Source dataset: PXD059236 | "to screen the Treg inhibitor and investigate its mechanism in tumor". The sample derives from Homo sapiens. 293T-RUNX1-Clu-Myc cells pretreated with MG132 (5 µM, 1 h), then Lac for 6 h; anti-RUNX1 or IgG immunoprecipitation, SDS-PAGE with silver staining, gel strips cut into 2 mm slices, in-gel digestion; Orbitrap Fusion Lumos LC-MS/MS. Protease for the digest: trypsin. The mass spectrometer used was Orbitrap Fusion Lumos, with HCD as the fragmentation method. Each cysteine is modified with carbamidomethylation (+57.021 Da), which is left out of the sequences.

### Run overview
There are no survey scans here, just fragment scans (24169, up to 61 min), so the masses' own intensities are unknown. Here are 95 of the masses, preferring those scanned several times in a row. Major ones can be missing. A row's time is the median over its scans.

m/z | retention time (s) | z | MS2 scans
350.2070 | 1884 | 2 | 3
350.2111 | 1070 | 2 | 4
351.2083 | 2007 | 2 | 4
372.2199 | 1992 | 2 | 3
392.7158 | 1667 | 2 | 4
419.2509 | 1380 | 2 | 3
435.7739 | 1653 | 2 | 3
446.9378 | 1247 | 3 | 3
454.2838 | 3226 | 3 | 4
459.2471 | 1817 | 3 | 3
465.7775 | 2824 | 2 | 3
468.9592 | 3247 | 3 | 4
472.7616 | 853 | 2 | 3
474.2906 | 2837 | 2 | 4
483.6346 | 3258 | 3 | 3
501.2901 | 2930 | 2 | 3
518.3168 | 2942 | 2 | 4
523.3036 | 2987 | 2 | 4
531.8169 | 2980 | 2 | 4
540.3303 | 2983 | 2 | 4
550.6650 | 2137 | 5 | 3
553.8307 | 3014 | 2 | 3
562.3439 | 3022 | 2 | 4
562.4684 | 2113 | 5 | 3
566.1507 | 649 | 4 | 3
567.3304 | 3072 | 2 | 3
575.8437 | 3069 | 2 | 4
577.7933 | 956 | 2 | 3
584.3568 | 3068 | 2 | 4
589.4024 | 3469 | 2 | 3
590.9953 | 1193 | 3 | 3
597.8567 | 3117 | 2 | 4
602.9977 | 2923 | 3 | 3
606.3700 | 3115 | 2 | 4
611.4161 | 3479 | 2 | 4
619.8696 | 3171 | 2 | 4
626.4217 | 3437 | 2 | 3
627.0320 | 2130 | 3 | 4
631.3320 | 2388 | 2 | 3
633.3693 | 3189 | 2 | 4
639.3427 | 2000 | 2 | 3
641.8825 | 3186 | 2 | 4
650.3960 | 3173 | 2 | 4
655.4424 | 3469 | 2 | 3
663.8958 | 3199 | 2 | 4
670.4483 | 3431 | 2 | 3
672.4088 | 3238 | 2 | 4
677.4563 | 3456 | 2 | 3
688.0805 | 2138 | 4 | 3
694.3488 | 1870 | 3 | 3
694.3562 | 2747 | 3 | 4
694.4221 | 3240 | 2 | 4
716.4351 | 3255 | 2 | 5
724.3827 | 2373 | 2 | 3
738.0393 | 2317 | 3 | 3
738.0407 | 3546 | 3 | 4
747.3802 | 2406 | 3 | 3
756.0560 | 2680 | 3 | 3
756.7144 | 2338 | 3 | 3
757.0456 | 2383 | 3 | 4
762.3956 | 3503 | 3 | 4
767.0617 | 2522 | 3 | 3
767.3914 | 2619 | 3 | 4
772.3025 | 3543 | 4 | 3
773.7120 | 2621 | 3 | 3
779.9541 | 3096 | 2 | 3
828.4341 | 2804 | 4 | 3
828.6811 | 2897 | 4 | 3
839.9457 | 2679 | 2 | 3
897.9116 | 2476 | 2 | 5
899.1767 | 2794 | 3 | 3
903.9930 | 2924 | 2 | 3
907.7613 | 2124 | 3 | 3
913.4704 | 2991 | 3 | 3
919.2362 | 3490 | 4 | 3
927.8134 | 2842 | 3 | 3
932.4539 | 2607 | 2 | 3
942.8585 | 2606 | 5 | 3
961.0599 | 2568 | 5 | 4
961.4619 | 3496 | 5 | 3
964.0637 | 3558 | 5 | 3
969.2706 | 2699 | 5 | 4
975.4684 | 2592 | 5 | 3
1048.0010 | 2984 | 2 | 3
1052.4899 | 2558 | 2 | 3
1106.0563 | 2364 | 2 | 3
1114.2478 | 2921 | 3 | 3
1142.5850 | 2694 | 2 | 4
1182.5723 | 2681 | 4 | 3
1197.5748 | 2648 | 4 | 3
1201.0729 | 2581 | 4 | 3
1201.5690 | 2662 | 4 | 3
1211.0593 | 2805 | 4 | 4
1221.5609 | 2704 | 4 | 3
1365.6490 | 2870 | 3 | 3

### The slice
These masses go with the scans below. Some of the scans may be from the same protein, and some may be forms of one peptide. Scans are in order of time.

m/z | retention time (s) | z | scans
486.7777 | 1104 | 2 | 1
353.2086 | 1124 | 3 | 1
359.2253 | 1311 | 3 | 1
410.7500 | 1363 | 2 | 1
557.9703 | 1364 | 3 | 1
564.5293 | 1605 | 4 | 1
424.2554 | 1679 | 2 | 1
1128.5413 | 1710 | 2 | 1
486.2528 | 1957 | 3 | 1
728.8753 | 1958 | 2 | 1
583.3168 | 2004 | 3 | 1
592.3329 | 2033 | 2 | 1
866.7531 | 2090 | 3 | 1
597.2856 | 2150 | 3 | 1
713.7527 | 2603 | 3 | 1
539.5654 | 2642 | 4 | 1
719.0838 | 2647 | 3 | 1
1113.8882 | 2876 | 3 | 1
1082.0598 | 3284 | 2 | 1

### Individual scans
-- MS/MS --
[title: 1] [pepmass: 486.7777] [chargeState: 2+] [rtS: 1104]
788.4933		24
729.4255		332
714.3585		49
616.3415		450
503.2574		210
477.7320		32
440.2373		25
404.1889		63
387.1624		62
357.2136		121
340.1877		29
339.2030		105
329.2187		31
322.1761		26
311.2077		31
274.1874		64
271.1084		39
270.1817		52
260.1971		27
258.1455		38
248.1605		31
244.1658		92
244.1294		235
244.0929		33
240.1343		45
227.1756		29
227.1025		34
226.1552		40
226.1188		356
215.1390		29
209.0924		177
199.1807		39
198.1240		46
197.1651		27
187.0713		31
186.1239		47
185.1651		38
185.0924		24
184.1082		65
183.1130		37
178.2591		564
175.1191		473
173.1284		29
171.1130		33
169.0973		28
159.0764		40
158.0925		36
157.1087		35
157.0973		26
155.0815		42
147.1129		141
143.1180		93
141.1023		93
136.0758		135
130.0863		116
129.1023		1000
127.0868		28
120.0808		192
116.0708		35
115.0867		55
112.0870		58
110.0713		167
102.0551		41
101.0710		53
Proposed peptide: DKIIVNDR (98%)
Marked peaks:
112.09  imm(R-NH3)
157.11  y1-H2O+
158.09  y1-NH3+
175.12  y1+
226.12  b2-H2O+
227.10  b2-NH3+
244.13  b2+
329.22  a3+
339.20  b3-H2O+
340.19  b3-NH3+
357.21  b3+
387.16  y3-NH3+
404.19  y3+
503.26  y4+
616.34  y5+
729.43  y6+

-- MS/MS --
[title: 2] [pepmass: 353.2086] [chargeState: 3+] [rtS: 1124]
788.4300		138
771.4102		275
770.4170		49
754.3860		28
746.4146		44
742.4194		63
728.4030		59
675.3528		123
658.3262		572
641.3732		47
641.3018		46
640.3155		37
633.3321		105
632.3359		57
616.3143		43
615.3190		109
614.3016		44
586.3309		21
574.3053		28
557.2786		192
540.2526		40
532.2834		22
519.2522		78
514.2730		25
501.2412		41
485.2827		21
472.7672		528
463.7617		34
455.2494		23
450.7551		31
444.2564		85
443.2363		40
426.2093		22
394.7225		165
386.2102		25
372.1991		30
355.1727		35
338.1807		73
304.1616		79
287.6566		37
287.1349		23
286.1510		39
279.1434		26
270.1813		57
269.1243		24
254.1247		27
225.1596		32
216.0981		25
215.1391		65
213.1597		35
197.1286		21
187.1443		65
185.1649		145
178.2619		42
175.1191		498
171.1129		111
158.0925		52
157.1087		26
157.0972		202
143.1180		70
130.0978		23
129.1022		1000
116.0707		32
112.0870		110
Proposed peptide: IGVITNRER (99%)
Marked peaks:
112.09  imm(R-NH3)
129.10  internal-GV-CO
143.12  a2+
157.10  internal-GV
157.11  y1-H2O+
158.09  y1-NH3+
171.11  b2+
175.12  y1+
185.16  internal-VI-CO
187.14  internal-IT-CO
197.13  internal-IT-H2O
213.16  internal-VI
215.14  internal-IT
216.10  internal-TN
270.18  b3+
279.14  y4-NH3++
286.15  y2-H2O+
287.13  y2-NH3+
287.66  y4++
304.16  y2+
338.18  y5++
372.20  internal-TNR
386.21  y6-NH3++
394.72  y6++
443.24  y3-NH3+
444.26  y7++
463.76  y8-H2O++
472.77  y8++
485.28  internal-ITNR
501.24  internal-TNRE
557.28  y4-NH3+
574.31  y4+
658.33  y5-NH3+
675.35  y5+
771.41  y6-NH3+
788.43  y6+

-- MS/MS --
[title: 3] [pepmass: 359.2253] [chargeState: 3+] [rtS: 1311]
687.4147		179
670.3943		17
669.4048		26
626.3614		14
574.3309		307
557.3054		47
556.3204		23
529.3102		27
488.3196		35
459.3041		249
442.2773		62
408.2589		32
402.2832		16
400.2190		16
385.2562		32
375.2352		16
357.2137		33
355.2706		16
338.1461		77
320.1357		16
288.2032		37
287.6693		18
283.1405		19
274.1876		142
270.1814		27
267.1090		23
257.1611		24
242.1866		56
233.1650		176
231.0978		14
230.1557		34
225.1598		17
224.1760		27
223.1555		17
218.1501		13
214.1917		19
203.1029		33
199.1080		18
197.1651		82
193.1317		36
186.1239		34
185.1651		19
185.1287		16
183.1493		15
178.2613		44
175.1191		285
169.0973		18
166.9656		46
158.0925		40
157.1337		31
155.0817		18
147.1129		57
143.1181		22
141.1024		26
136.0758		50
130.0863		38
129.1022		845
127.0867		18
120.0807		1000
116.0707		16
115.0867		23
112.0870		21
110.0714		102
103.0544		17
Proposed peptide: FIKIDGKVR (50%); FLKIDGKVR (50%)
These differ only by I and L, which have the same mass.
Marked peaks (top candidate):
112.09  imm(R-NH3)
120.08  imm(F)
158.09  y1-NH3+
175.12  y1+
186.12  b3-H2O++
193.13  y3-NH3++
214.19  internal-IK-CO
230.16  y4++
233.17  a2+
242.19  internal-IK
257.16  y2-NH3+
274.19  y2+
287.67  y5++
355.27  internal-IKI
357.21  internal-KID
385.26  y3-NH3+
400.22  internal-DGKV
402.28  y3+
408.26  y7++
442.28  y4-NH3+
459.30  y4+
556.32  y5-H2O+
557.31  y5-NH3+
574.33  y5+
669.40  y6-H2O+
670.39  y6-NH3+
687.41  y6+

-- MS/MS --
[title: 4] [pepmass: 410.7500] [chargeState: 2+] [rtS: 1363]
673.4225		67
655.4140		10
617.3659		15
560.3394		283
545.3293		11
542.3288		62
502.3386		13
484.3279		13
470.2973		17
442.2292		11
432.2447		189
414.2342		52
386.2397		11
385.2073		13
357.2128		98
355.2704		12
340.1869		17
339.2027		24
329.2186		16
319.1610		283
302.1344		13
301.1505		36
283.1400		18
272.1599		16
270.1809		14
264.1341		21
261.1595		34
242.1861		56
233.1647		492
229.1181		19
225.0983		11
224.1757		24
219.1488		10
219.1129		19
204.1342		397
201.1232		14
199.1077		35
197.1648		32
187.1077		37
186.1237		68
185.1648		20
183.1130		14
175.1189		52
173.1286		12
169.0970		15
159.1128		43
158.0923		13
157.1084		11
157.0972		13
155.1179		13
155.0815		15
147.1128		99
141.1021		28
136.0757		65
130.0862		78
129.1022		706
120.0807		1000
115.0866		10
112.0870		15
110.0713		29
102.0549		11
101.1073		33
Proposed peptide: FIKIDGK (50%); FLKIDGK (50%)
These differ only by I and L, which have the same mass.
Marked peaks (top candidate):
101.11  imm(K)
120.08  imm(F)
129.10  y1-H2O+
130.09  y1-NH3+
147.11  y1+
186.12  y2-H2O+
187.11  y2-NH3+
201.12  internal-ID-CO
204.13  y2+
229.12  internal-ID
233.16  a2+
242.19  internal-IK
261.16  b2+
272.16  y5-NH3++
301.15  y3-H2O+
302.13  y3-NH3+
319.16  y3+
355.27  internal-IKI
357.21  internal-KID
414.23  y4-H2O+
432.24  y4+
470.30  internal-IKID
484.33  b4-H2O+
502.34  b4+
542.33  y5-H2O+
560.34  y5+
617.37  b5+
655.41  y6-H2O+
673.42  y6+

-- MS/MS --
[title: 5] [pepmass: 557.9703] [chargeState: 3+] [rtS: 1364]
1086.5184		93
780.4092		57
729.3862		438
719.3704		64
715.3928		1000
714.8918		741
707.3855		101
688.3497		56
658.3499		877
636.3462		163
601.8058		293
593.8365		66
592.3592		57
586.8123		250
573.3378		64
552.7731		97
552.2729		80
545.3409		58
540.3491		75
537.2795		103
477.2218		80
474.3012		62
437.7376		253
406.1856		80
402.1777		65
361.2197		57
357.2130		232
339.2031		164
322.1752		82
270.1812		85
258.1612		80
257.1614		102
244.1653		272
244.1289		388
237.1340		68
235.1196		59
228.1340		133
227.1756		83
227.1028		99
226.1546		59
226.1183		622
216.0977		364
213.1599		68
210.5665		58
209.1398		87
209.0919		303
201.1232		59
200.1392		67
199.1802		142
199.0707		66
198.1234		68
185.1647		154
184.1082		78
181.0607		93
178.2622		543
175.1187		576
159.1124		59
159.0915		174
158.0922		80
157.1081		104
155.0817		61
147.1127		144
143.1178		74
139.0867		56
Compared with scan 1, the neutral mass is about 699.35 Da heavier. Recurring here: that scan's b2+, b3+ and y1+.
Proposed peptide: DKIIVNDRQLACAR (99%)
Marked peaks:
157.11  y1-H2O+
158.09  y1-NH3+
175.12  y1+
185.16  internal-IV-CO
199.18  internal-II-CO
213.16  internal-IV
226.12  b2-H2O+
227.10  b2-NH3+
227.18  internal-II
244.13  b2+
339.20  b3-H2O+
357.21  b3+
406.19  y3+
437.74  y7++
477.22  y4+
552.27  y9++
552.77  y9++ isotope
601.81  y10++
658.35  y11++
714.89  y12++
715.39  y12++ isotope
1086.52  y9-NH3+

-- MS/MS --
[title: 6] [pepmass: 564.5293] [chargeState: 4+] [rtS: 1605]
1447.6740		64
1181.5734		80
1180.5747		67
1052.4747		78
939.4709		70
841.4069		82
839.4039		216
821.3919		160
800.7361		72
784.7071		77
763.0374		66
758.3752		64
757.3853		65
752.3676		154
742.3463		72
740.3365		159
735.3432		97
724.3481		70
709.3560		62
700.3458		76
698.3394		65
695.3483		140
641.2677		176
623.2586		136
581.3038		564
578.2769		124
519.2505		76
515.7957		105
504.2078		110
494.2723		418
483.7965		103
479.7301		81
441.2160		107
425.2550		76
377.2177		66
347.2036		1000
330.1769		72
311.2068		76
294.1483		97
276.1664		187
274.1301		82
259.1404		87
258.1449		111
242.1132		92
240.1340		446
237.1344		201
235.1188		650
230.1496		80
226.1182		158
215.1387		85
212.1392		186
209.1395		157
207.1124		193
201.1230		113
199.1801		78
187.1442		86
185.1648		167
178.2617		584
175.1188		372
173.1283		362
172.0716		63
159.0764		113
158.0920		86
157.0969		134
Proposed peptide: HPGSFDVVHVKDANGNSFATR (99%)
Marked peaks:
158.09  y1-NH3+
172.07  internal-NG
175.12  y1+
209.14  internal-VH-CO
235.12  b2+
237.13  internal-VH
242.11  internal-PGS
259.14  y2-NH3+
274.13  b3-H2O+
276.17  y2+
330.18  y3-NH3+
347.20  y3+
479.73  b9-H2O++
494.27  y4+
504.21  internal-PGSFD
581.30  y5+
623.26  b6-H2O+
641.27  b6+
695.35  y6+
700.35  y13-NH3++
735.34  y7-NH3+
740.34  b7+
752.37  y7+
821.39  b8-H2O+
839.40  b8+
1052.47  y10+
1180.57  y11+
1181.57  y11+ isotope

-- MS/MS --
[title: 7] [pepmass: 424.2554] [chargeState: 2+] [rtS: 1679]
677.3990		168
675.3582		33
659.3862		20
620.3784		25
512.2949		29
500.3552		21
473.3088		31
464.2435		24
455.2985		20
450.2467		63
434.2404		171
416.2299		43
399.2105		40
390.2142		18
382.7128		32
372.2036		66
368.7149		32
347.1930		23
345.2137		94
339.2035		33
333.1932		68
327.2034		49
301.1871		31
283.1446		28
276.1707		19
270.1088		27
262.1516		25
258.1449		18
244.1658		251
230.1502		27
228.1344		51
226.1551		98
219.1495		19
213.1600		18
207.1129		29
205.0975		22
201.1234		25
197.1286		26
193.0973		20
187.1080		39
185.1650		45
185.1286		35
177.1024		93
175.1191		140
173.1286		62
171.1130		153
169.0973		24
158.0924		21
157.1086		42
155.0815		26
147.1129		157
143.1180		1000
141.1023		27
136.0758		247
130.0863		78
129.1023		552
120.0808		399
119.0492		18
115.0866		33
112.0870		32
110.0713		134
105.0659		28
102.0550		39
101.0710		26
Proposed peptide: KTGFIGPK (95%)
Marked peaks:
120.08  imm(F)
129.10  y1-H2O+
130.09  y1-NH3+
147.11  y1+
226.16  y2-H2O+
230.15  b2+
244.17  y2+
301.19  y3+
416.23  b4-H2O+
434.24  b4+

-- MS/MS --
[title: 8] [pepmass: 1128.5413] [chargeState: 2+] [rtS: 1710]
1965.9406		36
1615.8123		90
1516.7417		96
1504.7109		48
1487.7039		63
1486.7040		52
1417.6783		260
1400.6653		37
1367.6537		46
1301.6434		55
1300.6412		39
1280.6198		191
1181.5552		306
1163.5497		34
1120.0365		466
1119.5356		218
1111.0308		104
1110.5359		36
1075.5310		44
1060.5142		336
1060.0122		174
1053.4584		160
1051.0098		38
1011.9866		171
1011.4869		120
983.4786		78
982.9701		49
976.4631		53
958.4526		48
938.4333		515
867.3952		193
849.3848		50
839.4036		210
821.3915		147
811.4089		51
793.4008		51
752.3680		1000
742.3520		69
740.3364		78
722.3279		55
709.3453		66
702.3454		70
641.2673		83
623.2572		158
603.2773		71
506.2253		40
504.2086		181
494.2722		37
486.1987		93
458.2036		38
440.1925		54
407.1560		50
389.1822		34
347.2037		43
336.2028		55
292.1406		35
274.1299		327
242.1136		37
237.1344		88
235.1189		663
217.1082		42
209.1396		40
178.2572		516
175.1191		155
Against scan 6, this peptide measures about 0.98 Da heavier. Recurring here: scan 6's b2+, b6+, b7+, b8+, y1+, y3+, y4+ and y7+. Moved by the same mass: scan 6's y10+ to 1053.46, y11+ to 1181.56.
Proposed peptide: HPGSFDVVHVKDAN[+0.9840]GNSFATR (99%)
Marked peaks:
175.12  y1+
209.14  internal-VH-CO
217.11  b2-H2O+
235.12  b2+
237.13  internal-VH
242.11  internal-PGS
274.13  b3-H2O+
292.14  b3+
336.20  internal-VVH
347.20  y3+
389.18  internal-PGSF
407.16  internal-GSFD
494.27  y4+
504.21  internal-PGSFD
603.28  internal-PGSFDV
623.26  b6-H2O+
641.27  b6+
709.35  y13++
722.33  b7-H2O+
740.34  b7+
752.37  y7+
811.41  a8+
821.39  b8-H2O+
839.40  b8+
849.38  y8-H2O+
867.40  y8+
938.43  y9+
958.45  b9-H2O+
976.46  b9+
982.97  y18++
983.48  y18++ isotope
1011.49  y19++
1011.99  y19++ isotope
1051.01  y20-H2O++
1053.46  y10+
1060.01  y20++
1060.51  y20++ isotope
1075.53  b10+
1119.54  p-H2O++
1120.04  p-NH3++
1163.55  y11-H2O+
1181.56  y11+
1280.62  y12+
1300.64  b12-H2O+
1301.64  b12-H2O+ isotope
1400.67  y13-NH3+
1417.68  y13+
1486.70  b14-H2O+
1487.70  b14-NH3+
1504.71  b14+
1516.74  y14+
1615.81  y15+

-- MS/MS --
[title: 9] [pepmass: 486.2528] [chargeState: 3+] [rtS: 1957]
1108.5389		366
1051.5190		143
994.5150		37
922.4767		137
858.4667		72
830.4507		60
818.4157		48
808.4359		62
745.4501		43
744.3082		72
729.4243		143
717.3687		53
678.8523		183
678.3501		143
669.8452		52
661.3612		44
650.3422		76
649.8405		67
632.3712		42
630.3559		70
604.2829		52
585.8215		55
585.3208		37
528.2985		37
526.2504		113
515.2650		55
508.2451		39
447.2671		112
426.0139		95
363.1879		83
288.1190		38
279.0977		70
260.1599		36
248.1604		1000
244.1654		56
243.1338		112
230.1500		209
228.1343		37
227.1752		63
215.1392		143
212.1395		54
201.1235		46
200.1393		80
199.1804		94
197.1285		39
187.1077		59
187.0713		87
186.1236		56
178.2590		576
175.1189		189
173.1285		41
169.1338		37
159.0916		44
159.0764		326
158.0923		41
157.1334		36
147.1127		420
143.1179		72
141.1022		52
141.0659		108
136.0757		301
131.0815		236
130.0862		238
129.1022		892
Proposed peptide: TGENFRLIYDTK (99%)
Marked peaks:
129.10  y1-H2O+
130.09  y1-NH3+
131.08  a2+
136.08  imm(Y)
141.07  b2-H2O+
147.11  y1+
159.08  b2+
187.07  internal-GE
199.18  internal-LI-CO
227.18  internal-LI
230.15  y2-H2O+
248.16  y2+
279.10  internal-YD
288.12  b3+
363.19  y3+
508.25  y4-H2O+
526.25  y4+
528.30  y8++
585.32  y9++
649.84  y10++
650.34  y10++ isotope
678.35  y11++
678.85  y11++ isotope
818.42  b7+

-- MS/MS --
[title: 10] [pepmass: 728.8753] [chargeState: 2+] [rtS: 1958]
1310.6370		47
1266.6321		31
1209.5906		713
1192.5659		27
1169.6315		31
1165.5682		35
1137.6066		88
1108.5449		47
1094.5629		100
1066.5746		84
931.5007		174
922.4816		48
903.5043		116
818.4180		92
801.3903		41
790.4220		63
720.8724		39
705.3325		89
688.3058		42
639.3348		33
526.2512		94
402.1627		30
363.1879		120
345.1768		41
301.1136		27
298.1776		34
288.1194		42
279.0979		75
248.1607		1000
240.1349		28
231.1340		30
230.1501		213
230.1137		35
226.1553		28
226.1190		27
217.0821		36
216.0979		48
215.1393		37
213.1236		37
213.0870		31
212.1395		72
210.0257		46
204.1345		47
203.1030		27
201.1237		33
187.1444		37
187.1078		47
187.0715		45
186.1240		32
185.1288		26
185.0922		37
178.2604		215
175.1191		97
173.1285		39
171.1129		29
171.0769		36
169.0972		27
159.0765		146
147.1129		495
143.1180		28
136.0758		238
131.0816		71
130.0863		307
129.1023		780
The same neutral mass as scan 9, in a different charge state and at about the same time. The peaks in common include that scan's b2+, b3+, b7+, y1+, y2+, y3+ and y4+.
Proposed peptide: TGENFRLIYDTK (99%)
Marked peaks:
129.10  y1-H2O+
130.09  y1-NH3+
131.08  a2+
136.08  imm(Y)
147.11  y1+
159.08  b2+
187.07  internal-GE
217.08  internal-DT
230.15  y2-H2O+
231.13  y2-NH3+
248.16  y2+
279.10  internal-YD
288.12  b3+
301.11  internal-GEN
345.18  y3-H2O+
363.19  y3+
402.16  b4+
526.25  y4+
639.33  y5+
688.31  b6-NH3+
705.33  b6+
790.42  a7+
801.39  b7-NH3+
818.42  b7+
903.50  a8+
931.50  b8+
1066.57  a9+
1094.56  b9+
1169.63  y9+
1192.57  b10-NH3+
1209.59  b10+
1310.64  b11+

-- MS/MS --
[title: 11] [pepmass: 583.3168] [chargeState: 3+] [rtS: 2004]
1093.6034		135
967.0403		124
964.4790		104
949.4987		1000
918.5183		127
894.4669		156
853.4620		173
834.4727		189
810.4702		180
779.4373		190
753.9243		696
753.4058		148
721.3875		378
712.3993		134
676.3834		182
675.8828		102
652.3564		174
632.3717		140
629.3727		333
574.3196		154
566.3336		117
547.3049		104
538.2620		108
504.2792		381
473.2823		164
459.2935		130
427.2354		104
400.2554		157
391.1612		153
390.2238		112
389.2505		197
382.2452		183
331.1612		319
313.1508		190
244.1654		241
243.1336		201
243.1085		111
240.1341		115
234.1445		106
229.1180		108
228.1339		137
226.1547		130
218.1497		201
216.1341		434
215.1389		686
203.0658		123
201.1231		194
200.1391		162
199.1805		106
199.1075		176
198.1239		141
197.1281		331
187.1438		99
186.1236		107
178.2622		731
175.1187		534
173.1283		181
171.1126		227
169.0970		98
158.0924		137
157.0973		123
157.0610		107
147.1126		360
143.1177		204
Proposed peptide: ELANQVAKDFKDITR (99%)
Marked peaks:
158.09  y1-NH3+
175.12  y1+
186.12  y3-H2O++
215.14  a2+
243.13  b2+
389.25  y3+
390.22  y6++
504.28  y4+
538.26  b5-H2O+
547.30  y9++
632.37  y5+
652.36  y11-NH3++
753.41  y13++
779.44  y6+
894.47  y7+
1093.60  y9+
Probable co-eluting peptide: KGLTPSQIGVILRDSHGVAQVR (4+), giving b4+ 400.26, y4+ 473.28, y6+ 629.37, b7+ 712.40, y8+ 853.46

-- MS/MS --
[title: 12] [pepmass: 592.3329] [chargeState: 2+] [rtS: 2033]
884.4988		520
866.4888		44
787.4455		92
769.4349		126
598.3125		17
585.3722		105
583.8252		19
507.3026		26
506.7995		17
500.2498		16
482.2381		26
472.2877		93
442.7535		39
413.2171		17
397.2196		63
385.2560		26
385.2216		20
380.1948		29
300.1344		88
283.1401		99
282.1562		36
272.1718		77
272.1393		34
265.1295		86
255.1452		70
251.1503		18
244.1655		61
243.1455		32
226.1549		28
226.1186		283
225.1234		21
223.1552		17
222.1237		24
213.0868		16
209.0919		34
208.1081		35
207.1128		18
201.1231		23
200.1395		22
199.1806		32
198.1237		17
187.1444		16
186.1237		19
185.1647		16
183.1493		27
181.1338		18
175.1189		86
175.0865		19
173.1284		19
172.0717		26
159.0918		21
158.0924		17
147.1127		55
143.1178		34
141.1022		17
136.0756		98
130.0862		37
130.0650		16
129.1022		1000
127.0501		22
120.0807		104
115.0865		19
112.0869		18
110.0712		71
Proposed peptide: GNKPW[+15.9949]ISLPR (75%); something unlisted (25%)
Marked peaks:
112.09  imm(R-NH3)
158.09  y1-NH3+
159.09  imm(W)
172.07  b2+
175.12  y1+
255.15  y2-NH3+
272.17  y2+
282.16  b3-H2O+
283.14  b3-NH3+
380.19  b4-NH3+
385.22  y6-H2O++
385.26  y3+
397.22  b4+
413.22  internal-PW[+15.9949]I
442.75  y7++
472.29  y4+
500.25  internal-PW[+15.9949]IS
506.80  y8++
583.83  p-NH3++
585.37  y5+
769.43  y6-H2O+
787.45  y6+
866.49  y7-H2O+
884.50  y7+

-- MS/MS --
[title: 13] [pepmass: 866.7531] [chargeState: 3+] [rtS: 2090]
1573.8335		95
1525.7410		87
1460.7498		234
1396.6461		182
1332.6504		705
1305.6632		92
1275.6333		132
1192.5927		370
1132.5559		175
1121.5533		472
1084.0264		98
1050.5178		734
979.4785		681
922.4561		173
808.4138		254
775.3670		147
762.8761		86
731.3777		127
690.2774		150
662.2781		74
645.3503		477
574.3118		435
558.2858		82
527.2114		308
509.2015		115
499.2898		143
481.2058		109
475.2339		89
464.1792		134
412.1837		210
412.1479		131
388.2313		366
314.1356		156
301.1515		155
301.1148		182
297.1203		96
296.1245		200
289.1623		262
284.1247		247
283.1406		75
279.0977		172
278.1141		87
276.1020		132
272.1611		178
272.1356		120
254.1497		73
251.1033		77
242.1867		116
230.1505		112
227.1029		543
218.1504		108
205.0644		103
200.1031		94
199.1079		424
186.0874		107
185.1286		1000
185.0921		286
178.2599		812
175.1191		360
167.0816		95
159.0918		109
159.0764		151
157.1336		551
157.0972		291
Proposed peptide: IASPEGQDYLKGM[+15.9949]AAAGNYAWVNR (99%)
Marked peaks:
157.10  internal-SP-CO
157.13  a2+
159.08  internal-AS
159.09  imm(W)
167.08  internal-SP-H2O
175.12  y1+
185.09  internal-SP
185.13  b2+
186.09  internal-GQ
199.11  internal-PE-CO
200.10  internal-AAG
205.06  internal-GM[+15.9949]
227.10  internal-PE
242.19  internal-LK
251.10  internal-DY-CO
254.15  b3-H2O+
272.14  y2-NH3+
272.16  b3+
276.10  internal-GM[+15.9949]A
278.11  internal-NY
279.10  internal-DY
284.12  internal-PEG
289.16  y2+
296.12  internal-SPE-H2O
301.11  internal-GQD
314.14  internal-SPE
388.23  y3+
412.18  internal-PEGQ
464.18  internal-GQDY
527.21  internal-PEGQD
574.31  y4+
645.35  y5+
690.28  internal-PEGQDY
762.88  y14++
808.41  y6+
922.46  y7+
979.48  y8+
1050.52  y9+
1121.55  y10+
1192.59  y11+
1275.63  y12-CH4SO+
1332.65  y13-CH4SO+
1396.65  y13+
1460.75  y14-CH4SO+
1573.83  y15-CH4SO+

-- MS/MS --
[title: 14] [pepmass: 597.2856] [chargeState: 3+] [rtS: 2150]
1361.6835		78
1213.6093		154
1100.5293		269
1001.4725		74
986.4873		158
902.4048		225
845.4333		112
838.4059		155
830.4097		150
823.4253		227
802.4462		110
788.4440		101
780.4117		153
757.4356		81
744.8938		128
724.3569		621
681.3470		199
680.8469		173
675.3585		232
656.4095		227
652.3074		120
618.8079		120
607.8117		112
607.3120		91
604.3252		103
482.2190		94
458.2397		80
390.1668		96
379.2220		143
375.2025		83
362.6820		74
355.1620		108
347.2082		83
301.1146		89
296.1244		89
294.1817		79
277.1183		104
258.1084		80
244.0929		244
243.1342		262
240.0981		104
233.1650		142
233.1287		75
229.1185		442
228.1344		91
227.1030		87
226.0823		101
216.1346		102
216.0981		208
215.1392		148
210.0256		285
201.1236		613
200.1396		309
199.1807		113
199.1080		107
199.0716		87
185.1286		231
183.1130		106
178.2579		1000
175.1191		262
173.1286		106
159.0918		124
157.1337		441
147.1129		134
Proposed peptide: NEGVIEFVSYSDM[+15.9949]KR (90%)
Marked peaks:
175.12  y1+
216.10  a2+
226.08  b2-H2O+
244.09  b2+
301.11  b3+
652.31  y5+
838.41  y14++
902.40  y7+
1001.47  y8+
Probable co-eluting peptide: VEAKFINYVKNCFR (3+), giving b2+ 229.12, y3+ 482.22, y5+ 724.36, b7+ 802.45, y6+ 823.43, y7+ 986.49, y8+ 1100.53, y9+ 1213.61

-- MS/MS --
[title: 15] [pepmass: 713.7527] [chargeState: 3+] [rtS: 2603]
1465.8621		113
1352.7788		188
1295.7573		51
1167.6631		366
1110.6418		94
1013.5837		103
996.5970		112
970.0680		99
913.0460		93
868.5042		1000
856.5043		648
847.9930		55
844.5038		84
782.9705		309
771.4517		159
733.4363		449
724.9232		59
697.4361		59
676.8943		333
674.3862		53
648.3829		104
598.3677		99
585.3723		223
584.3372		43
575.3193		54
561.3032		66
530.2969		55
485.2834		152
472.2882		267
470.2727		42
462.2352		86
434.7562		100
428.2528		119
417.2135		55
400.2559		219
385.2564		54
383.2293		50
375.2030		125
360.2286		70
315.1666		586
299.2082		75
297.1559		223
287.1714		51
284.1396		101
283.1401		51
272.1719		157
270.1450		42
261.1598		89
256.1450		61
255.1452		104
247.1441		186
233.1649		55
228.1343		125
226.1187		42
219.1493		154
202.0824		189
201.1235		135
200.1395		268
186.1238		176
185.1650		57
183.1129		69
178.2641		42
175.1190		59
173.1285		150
Proposed peptide: LSNIFVIGKGNKPWISLPR (99%)
Marked peaks:
173.13  a2+
175.12  y1+
183.11  b2-H2O+
186.12  internal-GK
201.12  b2+
202.08  internal-SN
219.15  internal-FV-CO
228.13  y4-NH3++
233.16  internal-IF-CO
247.14  internal-FV
255.15  y2-NH3+
256.15  internal-PW-CO
261.16  internal-IF
272.17  y2+
284.14  internal-PW
287.17  a3+
297.16  b3-H2O+
299.21  internal-IGK
315.17  b3+
360.23  internal-IFV
375.20  internal-NIF
385.26  y3+
400.26  a4+
428.25  b4+
434.76  y7++
462.24  internal-SNIF
472.29  y4+
575.32  b5+
584.34  y10++
585.37  y5+
648.38  y11++
674.39  b6+
676.89  y12++
724.92  y13-NH3++
733.44  y13++
771.45  y6+
782.97  y14++
847.99  y15-NH3++
856.50  y15++
868.50  y7+
913.05  y16++
970.07  y17++
996.60  y8+
1013.58  y18++
1110.64  y9+
1167.66  y10+
1295.76  y11+
1352.78  y12+
1465.86  y13+

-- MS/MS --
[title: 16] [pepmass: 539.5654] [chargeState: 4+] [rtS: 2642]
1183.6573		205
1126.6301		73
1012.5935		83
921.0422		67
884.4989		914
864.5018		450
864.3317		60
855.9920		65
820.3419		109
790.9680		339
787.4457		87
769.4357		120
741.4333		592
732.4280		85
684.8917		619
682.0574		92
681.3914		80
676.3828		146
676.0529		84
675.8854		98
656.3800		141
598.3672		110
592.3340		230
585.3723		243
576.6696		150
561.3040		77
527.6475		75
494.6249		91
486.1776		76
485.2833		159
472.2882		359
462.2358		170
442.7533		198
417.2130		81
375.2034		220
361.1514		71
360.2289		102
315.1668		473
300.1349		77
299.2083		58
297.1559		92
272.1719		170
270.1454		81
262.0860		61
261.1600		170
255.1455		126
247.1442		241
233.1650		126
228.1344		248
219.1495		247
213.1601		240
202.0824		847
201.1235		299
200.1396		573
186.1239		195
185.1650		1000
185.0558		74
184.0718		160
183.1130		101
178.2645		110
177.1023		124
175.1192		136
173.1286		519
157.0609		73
Against scan 15, the neutral mass is about 16.00 Da heavier. Recurring here: that scan's b2+, b3+, y1+, y2+, y4+ and y5+. Moved by the same mass, divided by the ion's charge: scan 15's y6+ to 787.45, y7+ to 884.50, y7++ to 442.75, y8+ to 1012.59, y9+ to 1126.63.
Proposed peptide: LSNIFVIGKGNKPW[+15.9949]ISLPR (90%)
Marked peaks:
173.13  a2+
175.12  y1+
183.11  b2-H2O+
184.07  internal-SN-H2O
185.17  internal-VI-CO
186.12  internal-GK
201.12  b2+
202.08  internal-SN
213.16  internal-VI
219.15  internal-FV-CO
228.13  y4-NH3++
233.17  internal-IF-CO
247.14  internal-FV
255.15  y2-NH3+
261.16  internal-IF
272.17  y2+
297.16  b3-H2O+
299.21  internal-IGK
300.13  internal-PW[+15.9949]
315.17  b3+
360.23  internal-IFV
375.20  internal-NIF
442.75  y7++
462.24  internal-SNIF
472.29  y4+
494.62  y13+++
527.65  y14+++
576.67  y15+++
585.37  y5+
592.33  y10++
656.38  y11++
681.39  y18+++
732.43  y13-H2O++
741.43  y13++
769.44  y6-H2O+
787.45  y6+
790.97  y14++
855.99  y15-NH3++
864.50  y15++
884.50  y7+
921.04  y16++
1012.59  y8+
1126.63  y9+
1183.66  y10+

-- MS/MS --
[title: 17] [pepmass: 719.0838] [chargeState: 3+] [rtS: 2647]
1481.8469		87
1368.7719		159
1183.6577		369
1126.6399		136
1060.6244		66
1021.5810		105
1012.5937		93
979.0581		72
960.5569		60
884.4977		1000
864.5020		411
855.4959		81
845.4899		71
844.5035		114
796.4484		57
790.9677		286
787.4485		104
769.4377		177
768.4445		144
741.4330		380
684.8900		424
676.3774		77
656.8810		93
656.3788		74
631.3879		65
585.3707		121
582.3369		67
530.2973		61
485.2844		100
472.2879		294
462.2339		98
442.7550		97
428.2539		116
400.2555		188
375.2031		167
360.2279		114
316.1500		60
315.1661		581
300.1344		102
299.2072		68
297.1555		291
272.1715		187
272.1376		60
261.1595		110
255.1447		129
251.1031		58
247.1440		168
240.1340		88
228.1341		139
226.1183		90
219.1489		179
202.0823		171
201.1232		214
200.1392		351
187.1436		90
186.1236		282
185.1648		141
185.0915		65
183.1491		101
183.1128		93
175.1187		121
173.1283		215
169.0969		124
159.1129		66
Same neutral mass as scan 16, in a different charge state and at about the same time. Shared peaks include scan 16's y7++, y8+, y9+, y10+, y11++, y13++, y14++ and y15++.
Proposed peptide: LSNIFVIGKGNKPW[+15.9949]ISLPR (90%)
Marked peaks:
173.13  a2+
175.12  y1+
183.11  b2-H2O+
186.12  internal-GK
201.12  b2+
202.08  internal-SN
219.15  internal-FV-CO
228.13  y4-NH3++
247.14  internal-FV
255.14  y2-NH3+
261.16  internal-IF
272.14  internal-PW[+15.9949]-CO
272.17  y2+
297.16  b3-H2O+
299.21  internal-IGK
300.13  internal-PW[+15.9949]
315.17  b3+
360.23  internal-IFV
375.20  internal-NIF
400.26  a4+
428.25  b4+
442.76  y7++
462.23  internal-SNIF
472.29  y4+
585.37  y5+
656.38  y11++
656.88  y11++ isotope
741.43  y13++
769.44  y6-H2O+
787.45  y6+
790.97  y14++
855.50  y15-H2O++
864.50  y15++
884.50  y7+
1012.59  y8+
1021.58  y18++
1126.64  y9+
1183.66  y10+
1368.77  y12+
1481.85  y13+

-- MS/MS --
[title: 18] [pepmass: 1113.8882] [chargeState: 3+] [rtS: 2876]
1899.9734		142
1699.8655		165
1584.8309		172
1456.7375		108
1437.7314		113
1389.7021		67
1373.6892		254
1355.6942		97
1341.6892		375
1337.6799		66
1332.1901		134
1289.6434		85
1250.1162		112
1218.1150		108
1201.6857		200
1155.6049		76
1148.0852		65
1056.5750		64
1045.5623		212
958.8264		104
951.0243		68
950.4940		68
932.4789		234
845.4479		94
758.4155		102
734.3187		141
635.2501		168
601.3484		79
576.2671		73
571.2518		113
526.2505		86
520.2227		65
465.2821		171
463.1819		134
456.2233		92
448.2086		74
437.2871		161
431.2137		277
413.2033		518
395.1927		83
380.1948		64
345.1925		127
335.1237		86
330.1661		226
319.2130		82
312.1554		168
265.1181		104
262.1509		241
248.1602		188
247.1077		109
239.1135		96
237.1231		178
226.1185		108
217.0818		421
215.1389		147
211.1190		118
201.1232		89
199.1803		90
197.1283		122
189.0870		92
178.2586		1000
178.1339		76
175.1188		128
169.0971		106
Proposed peptide: TDITYPAGFM[+15.9949]DVISIDKTGENFRLIYDTK (90%)
Marked peaks:
189.09  a2+
217.08  b2+
226.12  internal-PAG
248.16  y2+
312.16  b3-H2O+
330.17  b3+
413.20  b4-H2O+
431.21  b4+
520.22  internal-PAGFM[+15.9949]
526.25  y4+
576.27  b5-H2O+
635.25  internal-PAGFM[+15.9949]D
950.49  y16++
1056.58  y18++
1289.64  y22++
1337.68  y11-H2O+
1341.69  y24-CH4SO++
1355.69  y11+
1373.69  y24++
1456.74  y12+
1584.83  y13+
1699.87  y14+
1899.97  y16+

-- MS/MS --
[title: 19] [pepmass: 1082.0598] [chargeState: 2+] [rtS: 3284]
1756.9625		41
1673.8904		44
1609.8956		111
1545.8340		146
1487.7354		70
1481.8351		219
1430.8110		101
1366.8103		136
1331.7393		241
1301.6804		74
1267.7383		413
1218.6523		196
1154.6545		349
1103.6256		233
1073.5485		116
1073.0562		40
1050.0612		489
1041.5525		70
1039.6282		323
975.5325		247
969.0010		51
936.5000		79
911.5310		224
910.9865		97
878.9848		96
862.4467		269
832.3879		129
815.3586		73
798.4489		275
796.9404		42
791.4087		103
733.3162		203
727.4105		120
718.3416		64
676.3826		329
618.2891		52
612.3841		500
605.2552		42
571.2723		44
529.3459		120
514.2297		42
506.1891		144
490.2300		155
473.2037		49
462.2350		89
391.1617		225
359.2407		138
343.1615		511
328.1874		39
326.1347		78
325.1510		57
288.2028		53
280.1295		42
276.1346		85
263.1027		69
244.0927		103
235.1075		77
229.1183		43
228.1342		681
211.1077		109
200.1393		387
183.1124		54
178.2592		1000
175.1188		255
Proposed peptide: NLDFQDVLDKLADM[+15.9949]GIAIR (99%)
Marked peaks:
175.12  y1+
200.14  a2+
211.11  b2-NH3+
228.13  b2+
229.12  internal-LD
235.11  internal-DF-CO
244.09  internal-QD
263.10  internal-DF
276.13  internal-FQ
288.20  y2+
325.15  b3-H2O+
326.13  b3-NH3+
328.19  internal-DVL
343.16  b3+
359.24  y3+
391.16  internal-DFQ
462.24  a4+
473.20  b4-NH3+
490.23  b4+
506.19  internal-DFQD
529.35  y5+
612.38  y6-CH4SO+
618.29  b5+
676.38  y6+
727.41  y7-CH4SO+
733.32  b6+
791.41  y7+
798.45  y8-CH4SO+
815.36  b7-NH3+
832.39  b7+
862.45  y8+
878.98  y16-CH4SO++
910.99  y16++
911.53  y9-CH4SO+
975.53  y9+
1039.63  y10-CH4SO+
1050.06  p-CH4SO++
1073.06  p-H2O++
1073.55  p-NH3++
1103.63  y10+
1154.65  y11-CH4SO+
1218.65  y11+
1267.74  y12-CH4SO+
1301.68  b11+
1331.74  y12+
1366.81  y13-CH4SO+
1430.81  y13+
1481.84  y14-CH4SO+
1487.74  b13+
1545.83  y14+
1609.90  y15-CH4SO+
1673.89  y15+
1756.96  y16-CH4SO+

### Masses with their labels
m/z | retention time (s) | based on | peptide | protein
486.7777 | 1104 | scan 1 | DKIIVNDR | RTCB
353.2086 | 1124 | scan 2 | IGVITNRER | RPS4X
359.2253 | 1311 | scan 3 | FIKIDGKVR (I or L uncertain) | RPS4X (or a close relative)
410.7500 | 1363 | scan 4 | FIKIDGK (I or L uncertain) | RPS4X (or a close relative)
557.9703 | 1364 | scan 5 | DKIIVNDRQLACAR | RTCB
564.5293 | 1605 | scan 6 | HPGSFDVVHVKDANGNSFATR | RPS4X (or a close relative)
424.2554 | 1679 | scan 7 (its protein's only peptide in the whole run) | KTGFIGPK | SLC35G1 (rests on one peptide)
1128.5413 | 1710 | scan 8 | HPGSFDVVHVKDAN[+0.9840]GNSFATR | RPS4X (or a close relative)
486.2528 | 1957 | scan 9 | TGENFRLIYDTK | RPS4X
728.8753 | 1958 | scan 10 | TGENFRLIYDTK | RPS4X
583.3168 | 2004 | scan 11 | ELANQVAKDFKDITR | DDX50
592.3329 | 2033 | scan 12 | GNKPW[+15.9949]ISLPR (uncertain) | RPS4X (or a close relative), if the peptide is right
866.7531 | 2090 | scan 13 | IASPEGQDYLKGM[+15.9949]AAAGNYAWVNR | RTCB
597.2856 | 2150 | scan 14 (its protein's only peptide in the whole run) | NEGVIEFVSYSDM[+15.9949]KR | SRSF4 (rests on one peptide)
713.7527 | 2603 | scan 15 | LSNIFVIGKGNKPWISLPR | RPS4X
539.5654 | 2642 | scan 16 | LSNIFVIGKGNKPW[+15.9949]ISLPR | RPS4X
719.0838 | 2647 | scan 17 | LSNIFVIGKGNKPW[+15.9949]ISLPR | RPS4X
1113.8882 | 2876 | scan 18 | TDITYPAGFM[+15.9949]DVISIDKTGENFRLIYDTK | RPS4X
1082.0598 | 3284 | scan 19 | NLDFQDVLDKLADM[+15.9949]GIAIR | RTCB

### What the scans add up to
- Scans 1, 5, 13 and 19: 4 peptides of RNA-splicing ligase RtcB homolog (RTCB, Q9Y3I0). These scans cover residues 284-321 and 442-460 of its 505 residues.
- Scans 2, 3, 4, 6, 8, 9, 10, 15, 16, 17 and 18: 7 peptides of Small ribosomal subunit protein eS4, X isoform (RPS4X, P62701). These scans cover residues 69-106 and 192-240 of its 263 residues. 3 of the peptides could also come from a close relative. Scan 12 may belong here too.